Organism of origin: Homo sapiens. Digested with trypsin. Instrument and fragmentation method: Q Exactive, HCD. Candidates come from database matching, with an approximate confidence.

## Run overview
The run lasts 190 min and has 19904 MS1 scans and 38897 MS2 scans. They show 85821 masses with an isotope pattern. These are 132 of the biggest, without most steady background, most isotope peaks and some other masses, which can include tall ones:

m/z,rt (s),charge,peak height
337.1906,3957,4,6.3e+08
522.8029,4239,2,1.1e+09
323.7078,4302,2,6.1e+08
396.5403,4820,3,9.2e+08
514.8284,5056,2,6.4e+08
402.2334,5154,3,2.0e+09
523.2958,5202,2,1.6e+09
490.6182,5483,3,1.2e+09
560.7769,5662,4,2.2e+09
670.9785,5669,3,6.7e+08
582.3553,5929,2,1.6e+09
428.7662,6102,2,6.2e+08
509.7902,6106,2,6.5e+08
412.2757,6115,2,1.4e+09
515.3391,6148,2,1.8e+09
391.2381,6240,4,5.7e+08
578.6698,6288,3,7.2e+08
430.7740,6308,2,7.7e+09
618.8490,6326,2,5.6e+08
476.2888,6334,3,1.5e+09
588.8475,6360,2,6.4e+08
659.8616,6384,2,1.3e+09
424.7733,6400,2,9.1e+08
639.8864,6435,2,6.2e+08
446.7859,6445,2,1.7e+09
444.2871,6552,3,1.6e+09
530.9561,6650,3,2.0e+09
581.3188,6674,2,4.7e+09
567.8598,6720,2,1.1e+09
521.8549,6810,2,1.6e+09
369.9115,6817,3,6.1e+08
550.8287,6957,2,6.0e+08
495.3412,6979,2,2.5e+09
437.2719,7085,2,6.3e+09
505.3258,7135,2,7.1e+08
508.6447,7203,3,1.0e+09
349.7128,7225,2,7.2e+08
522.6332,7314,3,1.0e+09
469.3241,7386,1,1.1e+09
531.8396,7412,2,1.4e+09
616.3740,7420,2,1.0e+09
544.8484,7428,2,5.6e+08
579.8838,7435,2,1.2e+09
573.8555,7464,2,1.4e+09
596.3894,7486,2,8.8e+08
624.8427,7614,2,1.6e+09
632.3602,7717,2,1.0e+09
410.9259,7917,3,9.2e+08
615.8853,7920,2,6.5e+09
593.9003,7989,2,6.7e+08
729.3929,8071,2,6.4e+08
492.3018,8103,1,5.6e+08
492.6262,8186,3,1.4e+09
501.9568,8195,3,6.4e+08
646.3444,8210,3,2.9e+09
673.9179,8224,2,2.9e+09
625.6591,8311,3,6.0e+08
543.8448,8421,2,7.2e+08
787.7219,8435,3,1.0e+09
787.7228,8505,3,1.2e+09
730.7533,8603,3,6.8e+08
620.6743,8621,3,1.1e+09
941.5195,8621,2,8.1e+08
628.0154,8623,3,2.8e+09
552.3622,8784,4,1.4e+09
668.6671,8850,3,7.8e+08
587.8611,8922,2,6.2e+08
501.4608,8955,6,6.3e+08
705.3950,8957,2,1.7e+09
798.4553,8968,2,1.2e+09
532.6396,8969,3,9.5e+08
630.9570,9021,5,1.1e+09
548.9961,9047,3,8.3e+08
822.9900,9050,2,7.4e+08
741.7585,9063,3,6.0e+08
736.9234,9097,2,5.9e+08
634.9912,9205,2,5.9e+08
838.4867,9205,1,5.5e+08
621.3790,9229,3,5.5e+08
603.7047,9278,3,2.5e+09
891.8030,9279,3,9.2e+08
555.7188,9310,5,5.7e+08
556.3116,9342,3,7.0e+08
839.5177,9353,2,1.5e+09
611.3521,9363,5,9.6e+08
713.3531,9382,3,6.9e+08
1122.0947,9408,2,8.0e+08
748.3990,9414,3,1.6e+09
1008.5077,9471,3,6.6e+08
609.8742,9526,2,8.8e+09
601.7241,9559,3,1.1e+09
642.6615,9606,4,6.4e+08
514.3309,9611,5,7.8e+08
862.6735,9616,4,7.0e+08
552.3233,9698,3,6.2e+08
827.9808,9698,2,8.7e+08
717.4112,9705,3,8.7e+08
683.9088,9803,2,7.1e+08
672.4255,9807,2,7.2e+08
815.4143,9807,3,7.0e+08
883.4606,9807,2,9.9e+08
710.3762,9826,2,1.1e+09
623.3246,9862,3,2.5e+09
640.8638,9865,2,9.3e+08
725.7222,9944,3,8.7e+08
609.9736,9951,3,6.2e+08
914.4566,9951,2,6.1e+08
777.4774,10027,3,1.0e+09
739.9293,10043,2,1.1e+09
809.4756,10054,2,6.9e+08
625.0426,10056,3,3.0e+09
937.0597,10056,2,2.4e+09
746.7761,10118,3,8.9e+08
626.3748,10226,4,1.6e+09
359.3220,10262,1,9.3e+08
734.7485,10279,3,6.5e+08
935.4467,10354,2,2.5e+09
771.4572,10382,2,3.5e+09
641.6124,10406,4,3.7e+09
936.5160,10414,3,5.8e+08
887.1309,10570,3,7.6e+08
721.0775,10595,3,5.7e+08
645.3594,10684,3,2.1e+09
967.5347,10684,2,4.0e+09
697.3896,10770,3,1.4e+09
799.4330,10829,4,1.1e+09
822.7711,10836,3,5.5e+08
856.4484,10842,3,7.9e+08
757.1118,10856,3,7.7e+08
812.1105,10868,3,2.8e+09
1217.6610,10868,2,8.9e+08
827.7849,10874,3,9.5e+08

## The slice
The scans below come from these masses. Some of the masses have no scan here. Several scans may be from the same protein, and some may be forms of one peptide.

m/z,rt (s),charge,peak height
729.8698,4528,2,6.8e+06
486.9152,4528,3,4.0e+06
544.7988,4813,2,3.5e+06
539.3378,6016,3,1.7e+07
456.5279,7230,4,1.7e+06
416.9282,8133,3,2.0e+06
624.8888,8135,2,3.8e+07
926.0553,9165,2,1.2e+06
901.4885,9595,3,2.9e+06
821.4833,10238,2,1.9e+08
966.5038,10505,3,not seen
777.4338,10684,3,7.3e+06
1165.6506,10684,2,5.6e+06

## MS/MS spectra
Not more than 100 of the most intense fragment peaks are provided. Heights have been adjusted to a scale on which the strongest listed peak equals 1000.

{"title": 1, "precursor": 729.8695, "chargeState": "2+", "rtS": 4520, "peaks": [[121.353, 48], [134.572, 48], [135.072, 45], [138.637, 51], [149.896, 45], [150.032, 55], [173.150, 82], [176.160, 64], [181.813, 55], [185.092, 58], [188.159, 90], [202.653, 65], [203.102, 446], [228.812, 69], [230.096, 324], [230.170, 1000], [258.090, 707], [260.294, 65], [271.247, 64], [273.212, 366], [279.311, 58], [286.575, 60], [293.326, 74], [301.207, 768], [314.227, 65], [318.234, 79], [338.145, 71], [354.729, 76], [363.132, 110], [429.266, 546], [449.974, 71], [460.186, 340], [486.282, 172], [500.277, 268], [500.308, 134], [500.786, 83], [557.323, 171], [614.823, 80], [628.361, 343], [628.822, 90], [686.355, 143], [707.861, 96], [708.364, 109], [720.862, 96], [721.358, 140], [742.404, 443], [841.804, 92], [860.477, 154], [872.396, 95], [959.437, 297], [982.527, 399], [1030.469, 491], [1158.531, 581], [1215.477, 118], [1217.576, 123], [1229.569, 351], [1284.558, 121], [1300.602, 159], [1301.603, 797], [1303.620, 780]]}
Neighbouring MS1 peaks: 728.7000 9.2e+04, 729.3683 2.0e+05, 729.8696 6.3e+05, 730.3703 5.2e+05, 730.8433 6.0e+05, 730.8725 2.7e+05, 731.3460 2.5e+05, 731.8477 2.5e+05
Peptide: [TMT6plex]-AQAGANTRPC[Carbamidomethyl]PS, very strong, 99%
Source protein: Basement membrane-specific heparan sulfate proteoglycan core protein (HSPG2, P98160)
Ion assignments:
mz,ion
203.102,y2
363.132,y3
460.186,y4
959.437,y9
1030.469,y10
1158.531,y11
301.207,b1
429.266,b2
557.323,b4
628.361,b5
742.404,b6
500.277,b8^2+
628.822,b10^2+
185.092,y2-H2O
982.527,b8-NH3
273.212,a1
720.862,precursor-H2O^2+
721.358,precursor-NH3^2+
230.096,PC[Carbamidomethyl]-CO internal
258.090,PC[Carbamidomethyl] internal
230.170,tag ion

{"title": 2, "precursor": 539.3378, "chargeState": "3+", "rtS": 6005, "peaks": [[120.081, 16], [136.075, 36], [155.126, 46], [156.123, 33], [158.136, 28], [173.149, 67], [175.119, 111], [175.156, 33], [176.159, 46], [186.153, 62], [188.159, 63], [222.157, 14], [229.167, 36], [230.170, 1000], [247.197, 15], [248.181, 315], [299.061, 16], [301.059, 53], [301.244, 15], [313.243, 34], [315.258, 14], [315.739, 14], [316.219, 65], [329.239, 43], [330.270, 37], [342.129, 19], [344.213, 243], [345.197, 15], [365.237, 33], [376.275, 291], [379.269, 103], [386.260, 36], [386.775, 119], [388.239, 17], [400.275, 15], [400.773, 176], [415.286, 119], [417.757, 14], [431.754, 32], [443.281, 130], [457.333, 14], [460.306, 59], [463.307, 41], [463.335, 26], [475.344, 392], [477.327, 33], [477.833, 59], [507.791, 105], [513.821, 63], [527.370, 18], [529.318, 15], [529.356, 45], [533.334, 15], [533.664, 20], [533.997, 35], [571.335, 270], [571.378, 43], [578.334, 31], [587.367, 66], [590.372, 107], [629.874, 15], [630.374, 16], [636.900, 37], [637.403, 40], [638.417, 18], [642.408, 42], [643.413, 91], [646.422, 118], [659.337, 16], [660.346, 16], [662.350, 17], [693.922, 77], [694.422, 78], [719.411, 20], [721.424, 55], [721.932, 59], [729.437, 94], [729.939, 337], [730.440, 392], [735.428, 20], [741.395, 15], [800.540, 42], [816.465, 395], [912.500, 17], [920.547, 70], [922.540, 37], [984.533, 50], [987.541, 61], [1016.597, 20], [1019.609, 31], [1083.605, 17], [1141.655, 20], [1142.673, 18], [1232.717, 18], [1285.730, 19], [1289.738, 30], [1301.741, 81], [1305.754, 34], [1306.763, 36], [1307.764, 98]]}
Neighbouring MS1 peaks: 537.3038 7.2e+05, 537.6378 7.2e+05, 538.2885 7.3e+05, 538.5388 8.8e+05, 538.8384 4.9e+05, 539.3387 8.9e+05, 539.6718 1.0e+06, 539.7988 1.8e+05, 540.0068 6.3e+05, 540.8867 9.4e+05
Peptide: [TMT6plex]-NVK[TMT6plex]PEDVK[TMT6plex], very strong, 99%
Source protein: Mitochondrial-processing peptidase subunit alpha (PMPCA, Q10713)
Ion assignments:
mz,ion
376.275,y1
475.344,y2
590.372,y3
719.411,y4
816.465,y5
587.367,y6^2+
636.900,y7^2+
344.213,b1
443.281,b2
800.540,b3
400.773,b3^2+
513.821,b5^2+
1141.655,b6
571.335,b6^2+
457.333,y2-H2O
316.219,a1
415.286,a2
533.334,precursor-H2O^3+
533.664,precursor-NH3^3+
342.129,PED internal
230.170,tag ion
533.997,precursor-NH3^3+ 13C
637.403,y7^2+ 13C

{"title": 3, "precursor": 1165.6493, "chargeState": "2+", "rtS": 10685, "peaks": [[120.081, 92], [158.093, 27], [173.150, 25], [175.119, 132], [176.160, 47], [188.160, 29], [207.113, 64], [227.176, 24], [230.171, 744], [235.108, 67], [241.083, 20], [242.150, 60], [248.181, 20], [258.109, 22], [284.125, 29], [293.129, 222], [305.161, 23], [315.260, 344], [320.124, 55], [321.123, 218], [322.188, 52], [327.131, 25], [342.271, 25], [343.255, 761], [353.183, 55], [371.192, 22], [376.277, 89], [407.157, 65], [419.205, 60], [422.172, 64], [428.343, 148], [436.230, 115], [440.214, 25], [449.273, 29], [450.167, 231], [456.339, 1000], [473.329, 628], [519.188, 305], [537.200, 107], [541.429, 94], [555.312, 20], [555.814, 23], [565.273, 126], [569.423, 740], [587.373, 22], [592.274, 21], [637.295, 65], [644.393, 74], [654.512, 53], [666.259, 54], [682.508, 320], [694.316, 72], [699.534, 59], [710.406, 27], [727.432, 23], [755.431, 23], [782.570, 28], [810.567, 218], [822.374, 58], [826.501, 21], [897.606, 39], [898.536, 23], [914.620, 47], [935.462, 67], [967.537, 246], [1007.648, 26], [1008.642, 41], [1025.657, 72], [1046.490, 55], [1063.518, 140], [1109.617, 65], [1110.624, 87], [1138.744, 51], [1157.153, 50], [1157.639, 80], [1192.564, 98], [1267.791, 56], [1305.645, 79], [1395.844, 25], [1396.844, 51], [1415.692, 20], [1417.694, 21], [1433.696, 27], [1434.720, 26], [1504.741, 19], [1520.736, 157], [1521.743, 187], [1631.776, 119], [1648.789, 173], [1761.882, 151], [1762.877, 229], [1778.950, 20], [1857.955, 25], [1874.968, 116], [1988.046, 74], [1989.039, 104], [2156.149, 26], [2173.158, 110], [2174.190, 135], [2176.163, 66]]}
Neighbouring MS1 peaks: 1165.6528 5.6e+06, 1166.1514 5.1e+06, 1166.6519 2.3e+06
Peptide: [TMT6plex]-LLLLQSQLEQLQEENFR, very strong, 99%
Source protein: Protein Hook homolog 2 (HOOK2, Q96ED9)
Ion assignments:
mz,ion
175.119,y1
322.188,y2
436.230,y3
565.273,y4
694.316,y5
822.374,y6
935.462,y7
1063.518,y8
1192.564,y9
1305.645,y10
1433.696,y11
1520.736,y12
1648.789,y13
1761.882,y14
1874.968,y15
1988.046,y16
343.255,b1
456.339,b2
569.423,b3
682.508,b4
810.567,b5
897.606,b6
1025.657,b7
1138.744,b8
1267.791,b9
1395.844,b10
158.093,y1-NH3
305.161,y2-NH3
419.205,y3-NH3
1046.490,y8-NH3
1415.692,y11-H2O
1631.776,y13-NH3
1007.648,b7-H2O
315.260,a1
428.343,a2
541.429,a3
654.512,a4
782.570,a5
227.176,LL internal
242.150,LQ internal
258.109,EQ internal
353.183,QLE-H2O internal
371.192,QLE internal
120.081,immonium F
230.171,tag ion
1521.743,y12 13C
1762.877,y14 13C
1989.039,y16 13C

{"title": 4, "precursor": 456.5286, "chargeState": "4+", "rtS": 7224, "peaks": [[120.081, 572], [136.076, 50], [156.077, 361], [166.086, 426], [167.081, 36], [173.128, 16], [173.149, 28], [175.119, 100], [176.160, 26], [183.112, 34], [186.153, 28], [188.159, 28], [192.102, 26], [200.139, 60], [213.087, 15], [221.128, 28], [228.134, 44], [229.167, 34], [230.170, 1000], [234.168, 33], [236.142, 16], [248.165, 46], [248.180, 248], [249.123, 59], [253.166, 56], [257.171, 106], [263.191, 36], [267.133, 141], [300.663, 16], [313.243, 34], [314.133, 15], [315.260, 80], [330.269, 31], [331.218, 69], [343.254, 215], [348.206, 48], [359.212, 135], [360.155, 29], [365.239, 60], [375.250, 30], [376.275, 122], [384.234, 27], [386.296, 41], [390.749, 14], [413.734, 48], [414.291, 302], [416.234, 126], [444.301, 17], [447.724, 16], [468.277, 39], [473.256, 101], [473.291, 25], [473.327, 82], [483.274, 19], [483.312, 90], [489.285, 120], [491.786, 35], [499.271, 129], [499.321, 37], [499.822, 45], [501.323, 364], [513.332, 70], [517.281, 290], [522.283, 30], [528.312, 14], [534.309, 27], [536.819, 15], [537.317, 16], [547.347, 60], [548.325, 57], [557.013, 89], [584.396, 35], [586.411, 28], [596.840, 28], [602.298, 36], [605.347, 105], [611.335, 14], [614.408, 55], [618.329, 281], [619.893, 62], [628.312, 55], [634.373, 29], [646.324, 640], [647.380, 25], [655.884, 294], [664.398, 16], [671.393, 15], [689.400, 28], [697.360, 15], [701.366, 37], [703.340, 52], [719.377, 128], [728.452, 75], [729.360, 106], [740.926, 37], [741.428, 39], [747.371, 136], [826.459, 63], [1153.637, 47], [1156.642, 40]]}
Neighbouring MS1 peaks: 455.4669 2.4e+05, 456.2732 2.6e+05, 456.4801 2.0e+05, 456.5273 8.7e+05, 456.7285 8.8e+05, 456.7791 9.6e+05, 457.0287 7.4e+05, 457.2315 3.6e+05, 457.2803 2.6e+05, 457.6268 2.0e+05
Peptide: [TMT6plex]-LASLNLRPTDK[TMT6plex]H, very strong, 99%
Source protein: Protein Hook homolog 2 (HOOK2, Q96ED9)
Ion assignments:
mz,ion
156.077,y1
513.332,y2
257.171,y2^2+
826.459,y5
413.734,y5^2+
491.786,y6^2+
548.325,y7^2+
605.347,y8^2+
740.926,y11^2+
343.254,b1
414.291,b2
501.323,b3
614.408,b4
728.452,b5
499.321,b7^2+
655.884,b10^2+
611.335,y3-NH3
483.274,y6-NH3^2+
596.840,y8-NH3^2+
483.312,b3-H2O
315.260,a1
386.296,a2
473.327,a3
586.411,a4
314.133,PTD internal
384.234,NLR internal
671.393,PTDK[TMT6plex] internal
230.170,tag ion
499.822,b7^2+ 13C
741.428,y11^2+ 13C

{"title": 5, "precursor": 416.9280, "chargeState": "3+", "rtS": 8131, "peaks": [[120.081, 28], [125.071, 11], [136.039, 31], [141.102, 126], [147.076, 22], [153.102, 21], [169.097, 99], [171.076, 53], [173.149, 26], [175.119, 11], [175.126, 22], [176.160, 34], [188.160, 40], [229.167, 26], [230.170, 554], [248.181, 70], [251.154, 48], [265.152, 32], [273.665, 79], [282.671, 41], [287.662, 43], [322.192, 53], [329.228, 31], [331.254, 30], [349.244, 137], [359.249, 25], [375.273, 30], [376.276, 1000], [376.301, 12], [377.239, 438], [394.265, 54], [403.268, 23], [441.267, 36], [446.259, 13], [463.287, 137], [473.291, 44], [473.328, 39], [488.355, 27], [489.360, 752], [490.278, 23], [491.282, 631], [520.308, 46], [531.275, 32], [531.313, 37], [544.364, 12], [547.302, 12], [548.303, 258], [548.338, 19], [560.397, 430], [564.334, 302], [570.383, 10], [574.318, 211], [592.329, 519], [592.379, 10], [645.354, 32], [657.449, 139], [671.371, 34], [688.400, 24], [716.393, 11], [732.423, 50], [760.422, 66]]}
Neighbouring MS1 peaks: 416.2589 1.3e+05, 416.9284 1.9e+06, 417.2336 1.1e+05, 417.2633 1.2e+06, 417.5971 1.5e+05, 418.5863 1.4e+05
Peptide: [TMT6plex]-FNTPALK[TMT6plex], very strong, 99%
Source protein: Tyrosine--tRNA ligase, cytoplasmic (YARS1, P54577)
Ion assignments:
mz,ion
376.276,y1
489.360,y2
560.397,y3
657.449,y4
329.228,y4^2+
377.239,b1
491.282,b2
592.329,b3
760.422,b5
359.249,y1-NH3
574.318,b3-H2O
671.371,b4-H2O
349.244,a1
463.287,a2
564.334,a3
732.423,a5
141.102,PA-CO internal
169.097,PA internal
120.081,immonium F
230.170,tag ion

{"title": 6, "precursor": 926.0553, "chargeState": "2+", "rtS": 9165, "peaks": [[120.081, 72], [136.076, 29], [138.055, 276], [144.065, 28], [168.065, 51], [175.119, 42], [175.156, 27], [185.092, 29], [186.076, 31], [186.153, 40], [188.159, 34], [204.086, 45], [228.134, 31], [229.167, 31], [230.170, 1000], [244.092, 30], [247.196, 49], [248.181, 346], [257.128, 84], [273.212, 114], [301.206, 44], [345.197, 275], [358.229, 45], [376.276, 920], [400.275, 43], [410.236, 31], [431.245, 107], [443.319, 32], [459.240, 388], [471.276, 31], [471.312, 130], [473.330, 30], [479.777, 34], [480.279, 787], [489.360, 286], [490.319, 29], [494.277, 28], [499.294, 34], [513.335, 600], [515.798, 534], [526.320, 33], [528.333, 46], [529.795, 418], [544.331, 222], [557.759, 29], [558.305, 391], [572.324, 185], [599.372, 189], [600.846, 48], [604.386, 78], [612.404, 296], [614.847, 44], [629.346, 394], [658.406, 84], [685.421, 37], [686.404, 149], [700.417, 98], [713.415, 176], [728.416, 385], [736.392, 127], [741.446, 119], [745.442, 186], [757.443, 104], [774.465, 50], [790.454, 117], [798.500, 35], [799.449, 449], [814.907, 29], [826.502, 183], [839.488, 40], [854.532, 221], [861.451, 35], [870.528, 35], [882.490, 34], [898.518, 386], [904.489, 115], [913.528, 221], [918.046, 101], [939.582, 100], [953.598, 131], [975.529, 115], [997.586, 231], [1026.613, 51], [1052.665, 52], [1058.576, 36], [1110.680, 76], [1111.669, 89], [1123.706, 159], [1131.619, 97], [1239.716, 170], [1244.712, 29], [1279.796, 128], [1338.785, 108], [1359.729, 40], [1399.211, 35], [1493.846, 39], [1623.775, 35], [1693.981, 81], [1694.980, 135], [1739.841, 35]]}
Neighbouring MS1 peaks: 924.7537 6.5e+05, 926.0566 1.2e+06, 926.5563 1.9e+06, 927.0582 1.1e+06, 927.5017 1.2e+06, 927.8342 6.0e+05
Peptide: [TMT6plex]-DNIGVAVVLEVHK[TMT6plex], very strong, 99%
Source protein: CCR4-NOT transcription complex subunit 6-like (CNOT6L, Q96LI5)
Ion assignments:
mz,ion
376.276,y1
513.335,y2
612.404,y3
741.446,y4
854.532,y5
953.598,y6
1052.665,y7
1123.706,y8
1279.796,y10
345.197,b1
459.240,b2
572.324,b3
629.346,b4
728.416,b5
799.449,b6
898.518,b7
997.586,b8
1110.680,b9
1239.716,b10
1338.785,b11
431.245,a2
544.331,a3
700.417,a5
870.528,a7
228.134,NI internal
230.170,tag ion

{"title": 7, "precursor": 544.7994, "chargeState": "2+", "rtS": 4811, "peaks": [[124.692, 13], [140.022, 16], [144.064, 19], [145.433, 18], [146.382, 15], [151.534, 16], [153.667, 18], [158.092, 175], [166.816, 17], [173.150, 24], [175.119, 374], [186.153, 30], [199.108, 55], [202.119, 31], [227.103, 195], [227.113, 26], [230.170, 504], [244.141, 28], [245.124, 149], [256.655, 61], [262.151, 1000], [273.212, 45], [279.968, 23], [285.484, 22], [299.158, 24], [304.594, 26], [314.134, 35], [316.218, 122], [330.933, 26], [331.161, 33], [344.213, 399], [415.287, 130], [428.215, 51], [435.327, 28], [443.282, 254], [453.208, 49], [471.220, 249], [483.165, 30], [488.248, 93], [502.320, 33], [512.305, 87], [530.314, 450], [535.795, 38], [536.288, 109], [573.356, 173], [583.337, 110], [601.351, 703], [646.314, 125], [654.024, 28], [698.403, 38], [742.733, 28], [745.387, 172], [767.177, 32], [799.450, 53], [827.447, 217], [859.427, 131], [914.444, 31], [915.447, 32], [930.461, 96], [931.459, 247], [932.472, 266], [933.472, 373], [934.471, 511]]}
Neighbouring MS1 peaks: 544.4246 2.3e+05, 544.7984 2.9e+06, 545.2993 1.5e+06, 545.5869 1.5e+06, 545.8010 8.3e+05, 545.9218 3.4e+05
Peptide: [TMT6plex]-NVSAPESR, very strong, 99%
Source protein: Large ribosomal subunit protein mL44 (MRPL44, Q9H9J2)
Ion assignments:
mz,ion
175.119,y1
262.151,y2
488.248,y4
646.314,y6
745.387,y7
344.213,b1
443.282,b2
530.314,b3
601.351,b4
698.403,b5
827.447,b6
158.092,y1-NH3
244.141,y2-H2O
245.124,y2-NH3
471.220,y4-NH3
512.305,b3-H2O
583.337,b4-H2O
316.218,a1
415.287,a2
502.320,a3
573.356,a4
799.450,a6
535.795,precursor-H2O^2+
536.288,precursor-NH3^2+
199.108,PE-CO internal
227.103,PE internal
314.134,PES internal
230.170,tag ion

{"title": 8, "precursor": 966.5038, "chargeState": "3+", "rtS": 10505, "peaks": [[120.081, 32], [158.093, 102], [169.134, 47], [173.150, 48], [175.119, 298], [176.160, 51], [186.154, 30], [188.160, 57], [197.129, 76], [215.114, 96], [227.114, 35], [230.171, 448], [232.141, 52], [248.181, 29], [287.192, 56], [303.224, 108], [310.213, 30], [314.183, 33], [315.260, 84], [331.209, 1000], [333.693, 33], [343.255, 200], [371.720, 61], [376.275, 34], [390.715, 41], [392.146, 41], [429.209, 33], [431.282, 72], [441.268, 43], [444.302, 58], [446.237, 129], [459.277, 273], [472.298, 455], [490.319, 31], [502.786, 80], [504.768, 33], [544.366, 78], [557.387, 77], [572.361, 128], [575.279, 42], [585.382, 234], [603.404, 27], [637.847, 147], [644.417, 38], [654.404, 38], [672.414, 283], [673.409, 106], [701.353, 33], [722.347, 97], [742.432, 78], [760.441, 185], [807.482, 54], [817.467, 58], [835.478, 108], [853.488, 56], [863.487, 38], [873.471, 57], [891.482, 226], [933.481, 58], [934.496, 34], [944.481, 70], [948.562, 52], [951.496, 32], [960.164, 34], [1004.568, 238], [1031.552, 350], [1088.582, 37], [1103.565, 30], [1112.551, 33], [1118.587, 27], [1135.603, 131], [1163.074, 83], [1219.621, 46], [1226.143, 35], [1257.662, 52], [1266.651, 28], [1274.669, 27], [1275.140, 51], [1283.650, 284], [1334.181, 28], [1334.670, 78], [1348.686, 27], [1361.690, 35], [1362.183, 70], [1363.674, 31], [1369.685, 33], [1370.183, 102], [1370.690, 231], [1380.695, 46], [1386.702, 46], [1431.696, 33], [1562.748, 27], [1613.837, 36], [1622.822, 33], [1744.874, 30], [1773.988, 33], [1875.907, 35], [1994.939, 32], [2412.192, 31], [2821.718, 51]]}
Peptide: [TMT6plex]-TQLTSMLMMNLESRPVIFEDVGR isolated at M+1, very strong, 99%
Source protein: Mitochondrial-processing peptidase subunit alpha (PMPCA, Q10713)
Ion assignments:
mz,ion
175.119,y1
232.141,y2
331.209,y3
446.237,y4
575.279,y5
722.347,y6
934.496,y8
1031.552,y9
637.847,y11^2+
1112.551,y19^2+
1163.074,y20^2+
1219.621,y21^2+
459.277,b2
572.361,b3
673.409,b4
760.441,b5
891.482,b6
1004.568,b7
1135.603,b8
1266.651,b9
1380.695,b10
1622.822,b12
933.481,b14^2+
1226.143,b19^2+
1283.650,b20^2+
1361.690,b22^2+
158.093,y1-NH3
215.114,y2-NH3
314.183,y3-NH3
429.209,y4-NH3
1257.662,y11-NH3
1386.702,y12-NH3
1613.837,y14-NH3
1744.874,y15-NH3
1875.907,y16-NH3
441.268,b2-H2O
742.432,b5-H2O
873.471,b6-H2O
1118.587,b8-NH3
1363.674,b10-NH3
1275.140,b20-NH3^2+
303.224,a1
431.282,a2
544.366,a3
863.487,a6
960.164,precursor-H2O^3+
169.134,PV-CO internal
197.129,PV internal
310.213,PVI internal
392.146,FED internal
701.353,PVIFED internal
120.081,immonium F
230.171,tag ion
1362.183,b22^2+ 13C

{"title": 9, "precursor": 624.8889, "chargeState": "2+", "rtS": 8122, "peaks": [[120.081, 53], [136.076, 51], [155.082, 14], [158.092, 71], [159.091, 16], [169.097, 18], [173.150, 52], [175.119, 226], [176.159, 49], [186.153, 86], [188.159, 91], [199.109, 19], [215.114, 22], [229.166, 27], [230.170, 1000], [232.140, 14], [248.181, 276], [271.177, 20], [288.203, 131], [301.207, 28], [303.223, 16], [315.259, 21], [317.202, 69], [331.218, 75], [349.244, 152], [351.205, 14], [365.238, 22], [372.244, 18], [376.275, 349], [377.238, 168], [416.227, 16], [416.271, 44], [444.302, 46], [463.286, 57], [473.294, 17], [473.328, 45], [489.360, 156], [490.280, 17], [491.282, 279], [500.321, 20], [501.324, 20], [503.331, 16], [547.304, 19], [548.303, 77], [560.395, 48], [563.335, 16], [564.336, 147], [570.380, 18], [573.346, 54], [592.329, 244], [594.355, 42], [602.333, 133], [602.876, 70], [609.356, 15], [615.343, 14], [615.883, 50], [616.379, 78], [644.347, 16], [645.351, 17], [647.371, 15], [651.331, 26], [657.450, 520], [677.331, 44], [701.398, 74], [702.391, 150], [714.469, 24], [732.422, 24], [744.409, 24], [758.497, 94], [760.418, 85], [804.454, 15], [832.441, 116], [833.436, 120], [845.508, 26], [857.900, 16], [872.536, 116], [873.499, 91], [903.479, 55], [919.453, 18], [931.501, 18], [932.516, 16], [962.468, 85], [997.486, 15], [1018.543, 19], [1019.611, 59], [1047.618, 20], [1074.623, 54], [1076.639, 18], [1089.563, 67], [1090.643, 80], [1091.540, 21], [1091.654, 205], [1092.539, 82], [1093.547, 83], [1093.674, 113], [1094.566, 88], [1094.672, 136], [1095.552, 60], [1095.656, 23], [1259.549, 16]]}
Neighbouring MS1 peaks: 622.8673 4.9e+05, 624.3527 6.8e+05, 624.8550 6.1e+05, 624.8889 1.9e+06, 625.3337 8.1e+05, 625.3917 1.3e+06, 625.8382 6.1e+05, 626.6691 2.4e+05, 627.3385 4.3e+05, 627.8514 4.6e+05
The same neutral mass as scan 5, at another charge and at about the same time. The peaks in common include scan 5's b1, b2, b3, b5, y1, y2, y3 and y4.
Peptide: [TMT6plex]-FNTPALK[TMT6plex], very strong, 99%
Source protein: Tyrosine--tRNA ligase, cytoplasmic (YARS1, P54577)
Ion assignments:
mz,ion
376.275,y1
489.360,y2
560.395,y3
657.450,y4
758.497,y5
872.536,y6
377.238,b1
491.282,b2
592.329,b3
760.418,b5
873.499,b6
349.244,a1
463.286,a2
564.336,a3
732.422,a5
845.508,a6
615.883,precursor-H2O^2+
616.379,precursor-NH3^2+
120.081,immonium F
230.170,tag ion

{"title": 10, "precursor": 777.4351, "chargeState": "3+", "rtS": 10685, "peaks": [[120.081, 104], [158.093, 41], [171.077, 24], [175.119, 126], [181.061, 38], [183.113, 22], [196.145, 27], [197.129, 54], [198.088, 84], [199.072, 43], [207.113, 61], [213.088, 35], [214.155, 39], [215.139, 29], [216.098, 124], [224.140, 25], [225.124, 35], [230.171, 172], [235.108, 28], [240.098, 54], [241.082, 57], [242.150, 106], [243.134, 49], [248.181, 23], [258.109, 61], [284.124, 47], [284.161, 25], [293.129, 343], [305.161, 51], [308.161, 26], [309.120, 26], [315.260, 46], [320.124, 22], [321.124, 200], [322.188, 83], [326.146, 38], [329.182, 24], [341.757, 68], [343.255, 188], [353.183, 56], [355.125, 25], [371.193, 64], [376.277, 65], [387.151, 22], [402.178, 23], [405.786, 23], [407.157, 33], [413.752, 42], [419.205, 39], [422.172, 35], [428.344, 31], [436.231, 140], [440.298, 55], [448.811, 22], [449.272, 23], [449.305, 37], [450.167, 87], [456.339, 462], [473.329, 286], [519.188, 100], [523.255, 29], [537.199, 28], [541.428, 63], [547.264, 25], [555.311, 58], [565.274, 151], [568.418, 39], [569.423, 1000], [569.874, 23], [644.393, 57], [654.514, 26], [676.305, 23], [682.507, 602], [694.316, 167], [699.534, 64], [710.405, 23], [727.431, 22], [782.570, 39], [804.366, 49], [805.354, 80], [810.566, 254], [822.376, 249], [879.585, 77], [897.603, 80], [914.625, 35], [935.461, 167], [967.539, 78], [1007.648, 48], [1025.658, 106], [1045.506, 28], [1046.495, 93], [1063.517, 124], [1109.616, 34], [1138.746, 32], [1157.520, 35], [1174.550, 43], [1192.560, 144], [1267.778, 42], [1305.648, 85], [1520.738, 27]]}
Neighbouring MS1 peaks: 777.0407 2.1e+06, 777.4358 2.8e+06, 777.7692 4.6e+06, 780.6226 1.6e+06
Same neutral mass as scan 3, at another charge and at about the same time. Shared peaks include that scan's y4, y5, y6, y7, y8, y9, y10 and y12.
Peptide: [TMT6plex]-LLLLQSQLEQLQEENFR, very strong, 99%
Source protein: Protein Hook homolog 2 (HOOK2, Q96ED9)
Ion assignments:
mz,ion
175.119,y1
322.188,y2
436.231,y3
565.274,y4
694.316,y5
822.376,y6
935.461,y7
1063.517,y8
1192.560,y9
1305.648,y10
1520.738,y12
343.255,b1
456.339,b2
569.423,b3
682.507,b4
810.566,b5
897.603,b6
1025.658,b7
1138.746,b8
1267.778,b9
158.093,y1-NH3
305.161,y2-NH3
419.205,y3-NH3
547.264,y4-H2O
676.305,y5-H2O
804.366,y6-H2O
805.354,y6-NH3
1045.506,y8-H2O
1046.495,y8-NH3
523.255,y8-H2O^2+
1174.550,y9-H2O
879.585,b6-H2O
1007.648,b7-H2O
315.260,a1
428.344,a2
541.428,a3
654.514,a4
782.570,a5
198.088,QS-H2O internal
214.155,LQ-CO internal
215.139,LE-CO internal
216.098,QS internal
225.124,LE-H2O internal
240.098,EQ-H2O internal
242.150,LQ internal
243.134,LE internal
258.109,EQ internal
329.182,LQS internal
353.183,QLE-H2O internal
371.193,QLE internal
387.151,QEE internal
120.081,immonium F
230.171,tag ion

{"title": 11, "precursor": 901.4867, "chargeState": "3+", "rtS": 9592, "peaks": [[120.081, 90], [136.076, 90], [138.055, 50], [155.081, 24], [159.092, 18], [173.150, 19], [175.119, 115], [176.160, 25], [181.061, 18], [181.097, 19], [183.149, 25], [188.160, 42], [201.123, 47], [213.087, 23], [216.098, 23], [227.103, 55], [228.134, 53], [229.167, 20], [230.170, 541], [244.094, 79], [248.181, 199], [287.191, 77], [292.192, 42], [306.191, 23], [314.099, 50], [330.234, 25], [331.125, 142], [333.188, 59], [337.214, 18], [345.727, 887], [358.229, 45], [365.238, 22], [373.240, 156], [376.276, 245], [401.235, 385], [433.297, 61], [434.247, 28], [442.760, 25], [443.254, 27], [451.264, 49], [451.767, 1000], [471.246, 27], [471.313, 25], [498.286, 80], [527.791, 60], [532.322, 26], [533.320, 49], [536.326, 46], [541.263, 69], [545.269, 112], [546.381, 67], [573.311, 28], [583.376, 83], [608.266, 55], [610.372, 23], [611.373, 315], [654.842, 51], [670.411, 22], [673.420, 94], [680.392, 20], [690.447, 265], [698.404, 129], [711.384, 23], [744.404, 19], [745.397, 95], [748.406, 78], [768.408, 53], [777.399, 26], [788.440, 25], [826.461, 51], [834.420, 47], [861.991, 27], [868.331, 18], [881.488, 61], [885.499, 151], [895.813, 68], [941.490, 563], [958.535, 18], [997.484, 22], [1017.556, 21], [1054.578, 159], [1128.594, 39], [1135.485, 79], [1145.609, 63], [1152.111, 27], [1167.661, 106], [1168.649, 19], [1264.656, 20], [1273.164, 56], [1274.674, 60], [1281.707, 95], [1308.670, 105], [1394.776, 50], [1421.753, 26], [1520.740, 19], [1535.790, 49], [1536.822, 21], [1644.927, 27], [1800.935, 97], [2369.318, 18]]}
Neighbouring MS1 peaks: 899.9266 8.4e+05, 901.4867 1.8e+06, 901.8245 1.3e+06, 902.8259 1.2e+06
Peptide: [TMT6plex]-GNPLSQDILNLYQDPDGTRK[TMT6plex], very strong, 99%
Source protein: CCR4-NOT transcription complex subunit 6-like (CNOT6L, Q96LI5)
Ion assignments:
mz,ion
376.276,y1
690.447,y4
345.727,y4^2+
451.767,y6^2+
1017.556,y7
1145.609,y8
573.311,y8^2+
1308.670,y9
654.842,y9^2+
1421.753,y10
711.384,y10^2+
1535.790,y11
768.408,y11^2+
881.488,y13^2+
287.191,b1
401.235,b2
498.286,b3
611.373,b4
698.404,b5
826.461,b6
941.490,b7
1054.578,b8
1167.661,b9
1281.707,b10
1394.776,b11
1800.935,b14
673.420,y4-NH3
337.214,y4-NH3^2+
788.440,y5-NH3
885.499,y6-NH3
442.760,y6-H2O^2+
443.254,y6-NH3^2+
1128.594,y8-NH3
680.392,b5-H2O
373.240,a2
583.376,a4
670.411,a5
895.813,precursor-NH3^3+
201.123,LS internal
213.087,DP internal
216.098,SQ internal
228.134,LN internal
244.094,QD internal
331.125,SQD internal
541.263,PLSQD internal
136.076,immonium Y
230.170,tag ion

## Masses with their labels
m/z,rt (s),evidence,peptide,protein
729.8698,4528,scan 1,[TMT6plex]-AQAGANTRPC[Carbamidomethyl]PS,HSPG2
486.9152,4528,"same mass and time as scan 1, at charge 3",[TMT6plex]-AQAGANTRPC[Carbamidomethyl]PS,HSPG2
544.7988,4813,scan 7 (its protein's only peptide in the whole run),[TMT6plex]-NVSAPESR,MRPL44 (rests on one peptide)
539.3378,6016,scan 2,[TMT6plex]-NVK[TMT6plex]PEDVK[TMT6plex],PMPCA
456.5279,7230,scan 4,[TMT6plex]-LASLNLRPTDK[TMT6plex]H,HOOK2
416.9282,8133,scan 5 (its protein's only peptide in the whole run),[TMT6plex]-FNTPALK[TMT6plex],YARS1 (rests on one peptide)
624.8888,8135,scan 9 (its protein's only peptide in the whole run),[TMT6plex]-FNTPALK[TMT6plex],YARS1 (rests on one peptide)
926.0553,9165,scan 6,[TMT6plex]-DNIGVAVVLEVHK[TMT6plex],CNOT6L
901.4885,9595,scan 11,[TMT6plex]-GNPLSQDILNLYQDPDGTRK[TMT6plex],CNOT6L
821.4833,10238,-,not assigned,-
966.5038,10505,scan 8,[TMT6plex]-TQLTSMLMMNLESRPVIFEDVGR isolated at M+1,PMPCA
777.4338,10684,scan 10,[TMT6plex]-LLLLQSQLEQLQEENFR,HOOK2
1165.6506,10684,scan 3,[TMT6plex]-LLLLQSQLEQLQEENFR,HOOK2

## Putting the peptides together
- Scans 2 and 8: 2 peptides of Mitochondrial-processing peptidase subunit alpha (PMPCA, Q10713). These scans cover residues 429-451 and 471-478 of its 525 residues.
- Scans 3, 4 and 10: 2 peptides of Protein Hook homolog 2 (HOOK2, Q96ED9). These scans cover residues 238-254 and 708-719 of its 719 residues.
- Scans 6 and 11: 2 peptides of CCR4-NOT transcription complex subunit 6-like (CNOT6L, Q96LI5). These scans cover residues 134-153 and 324-336 of its 555 residues.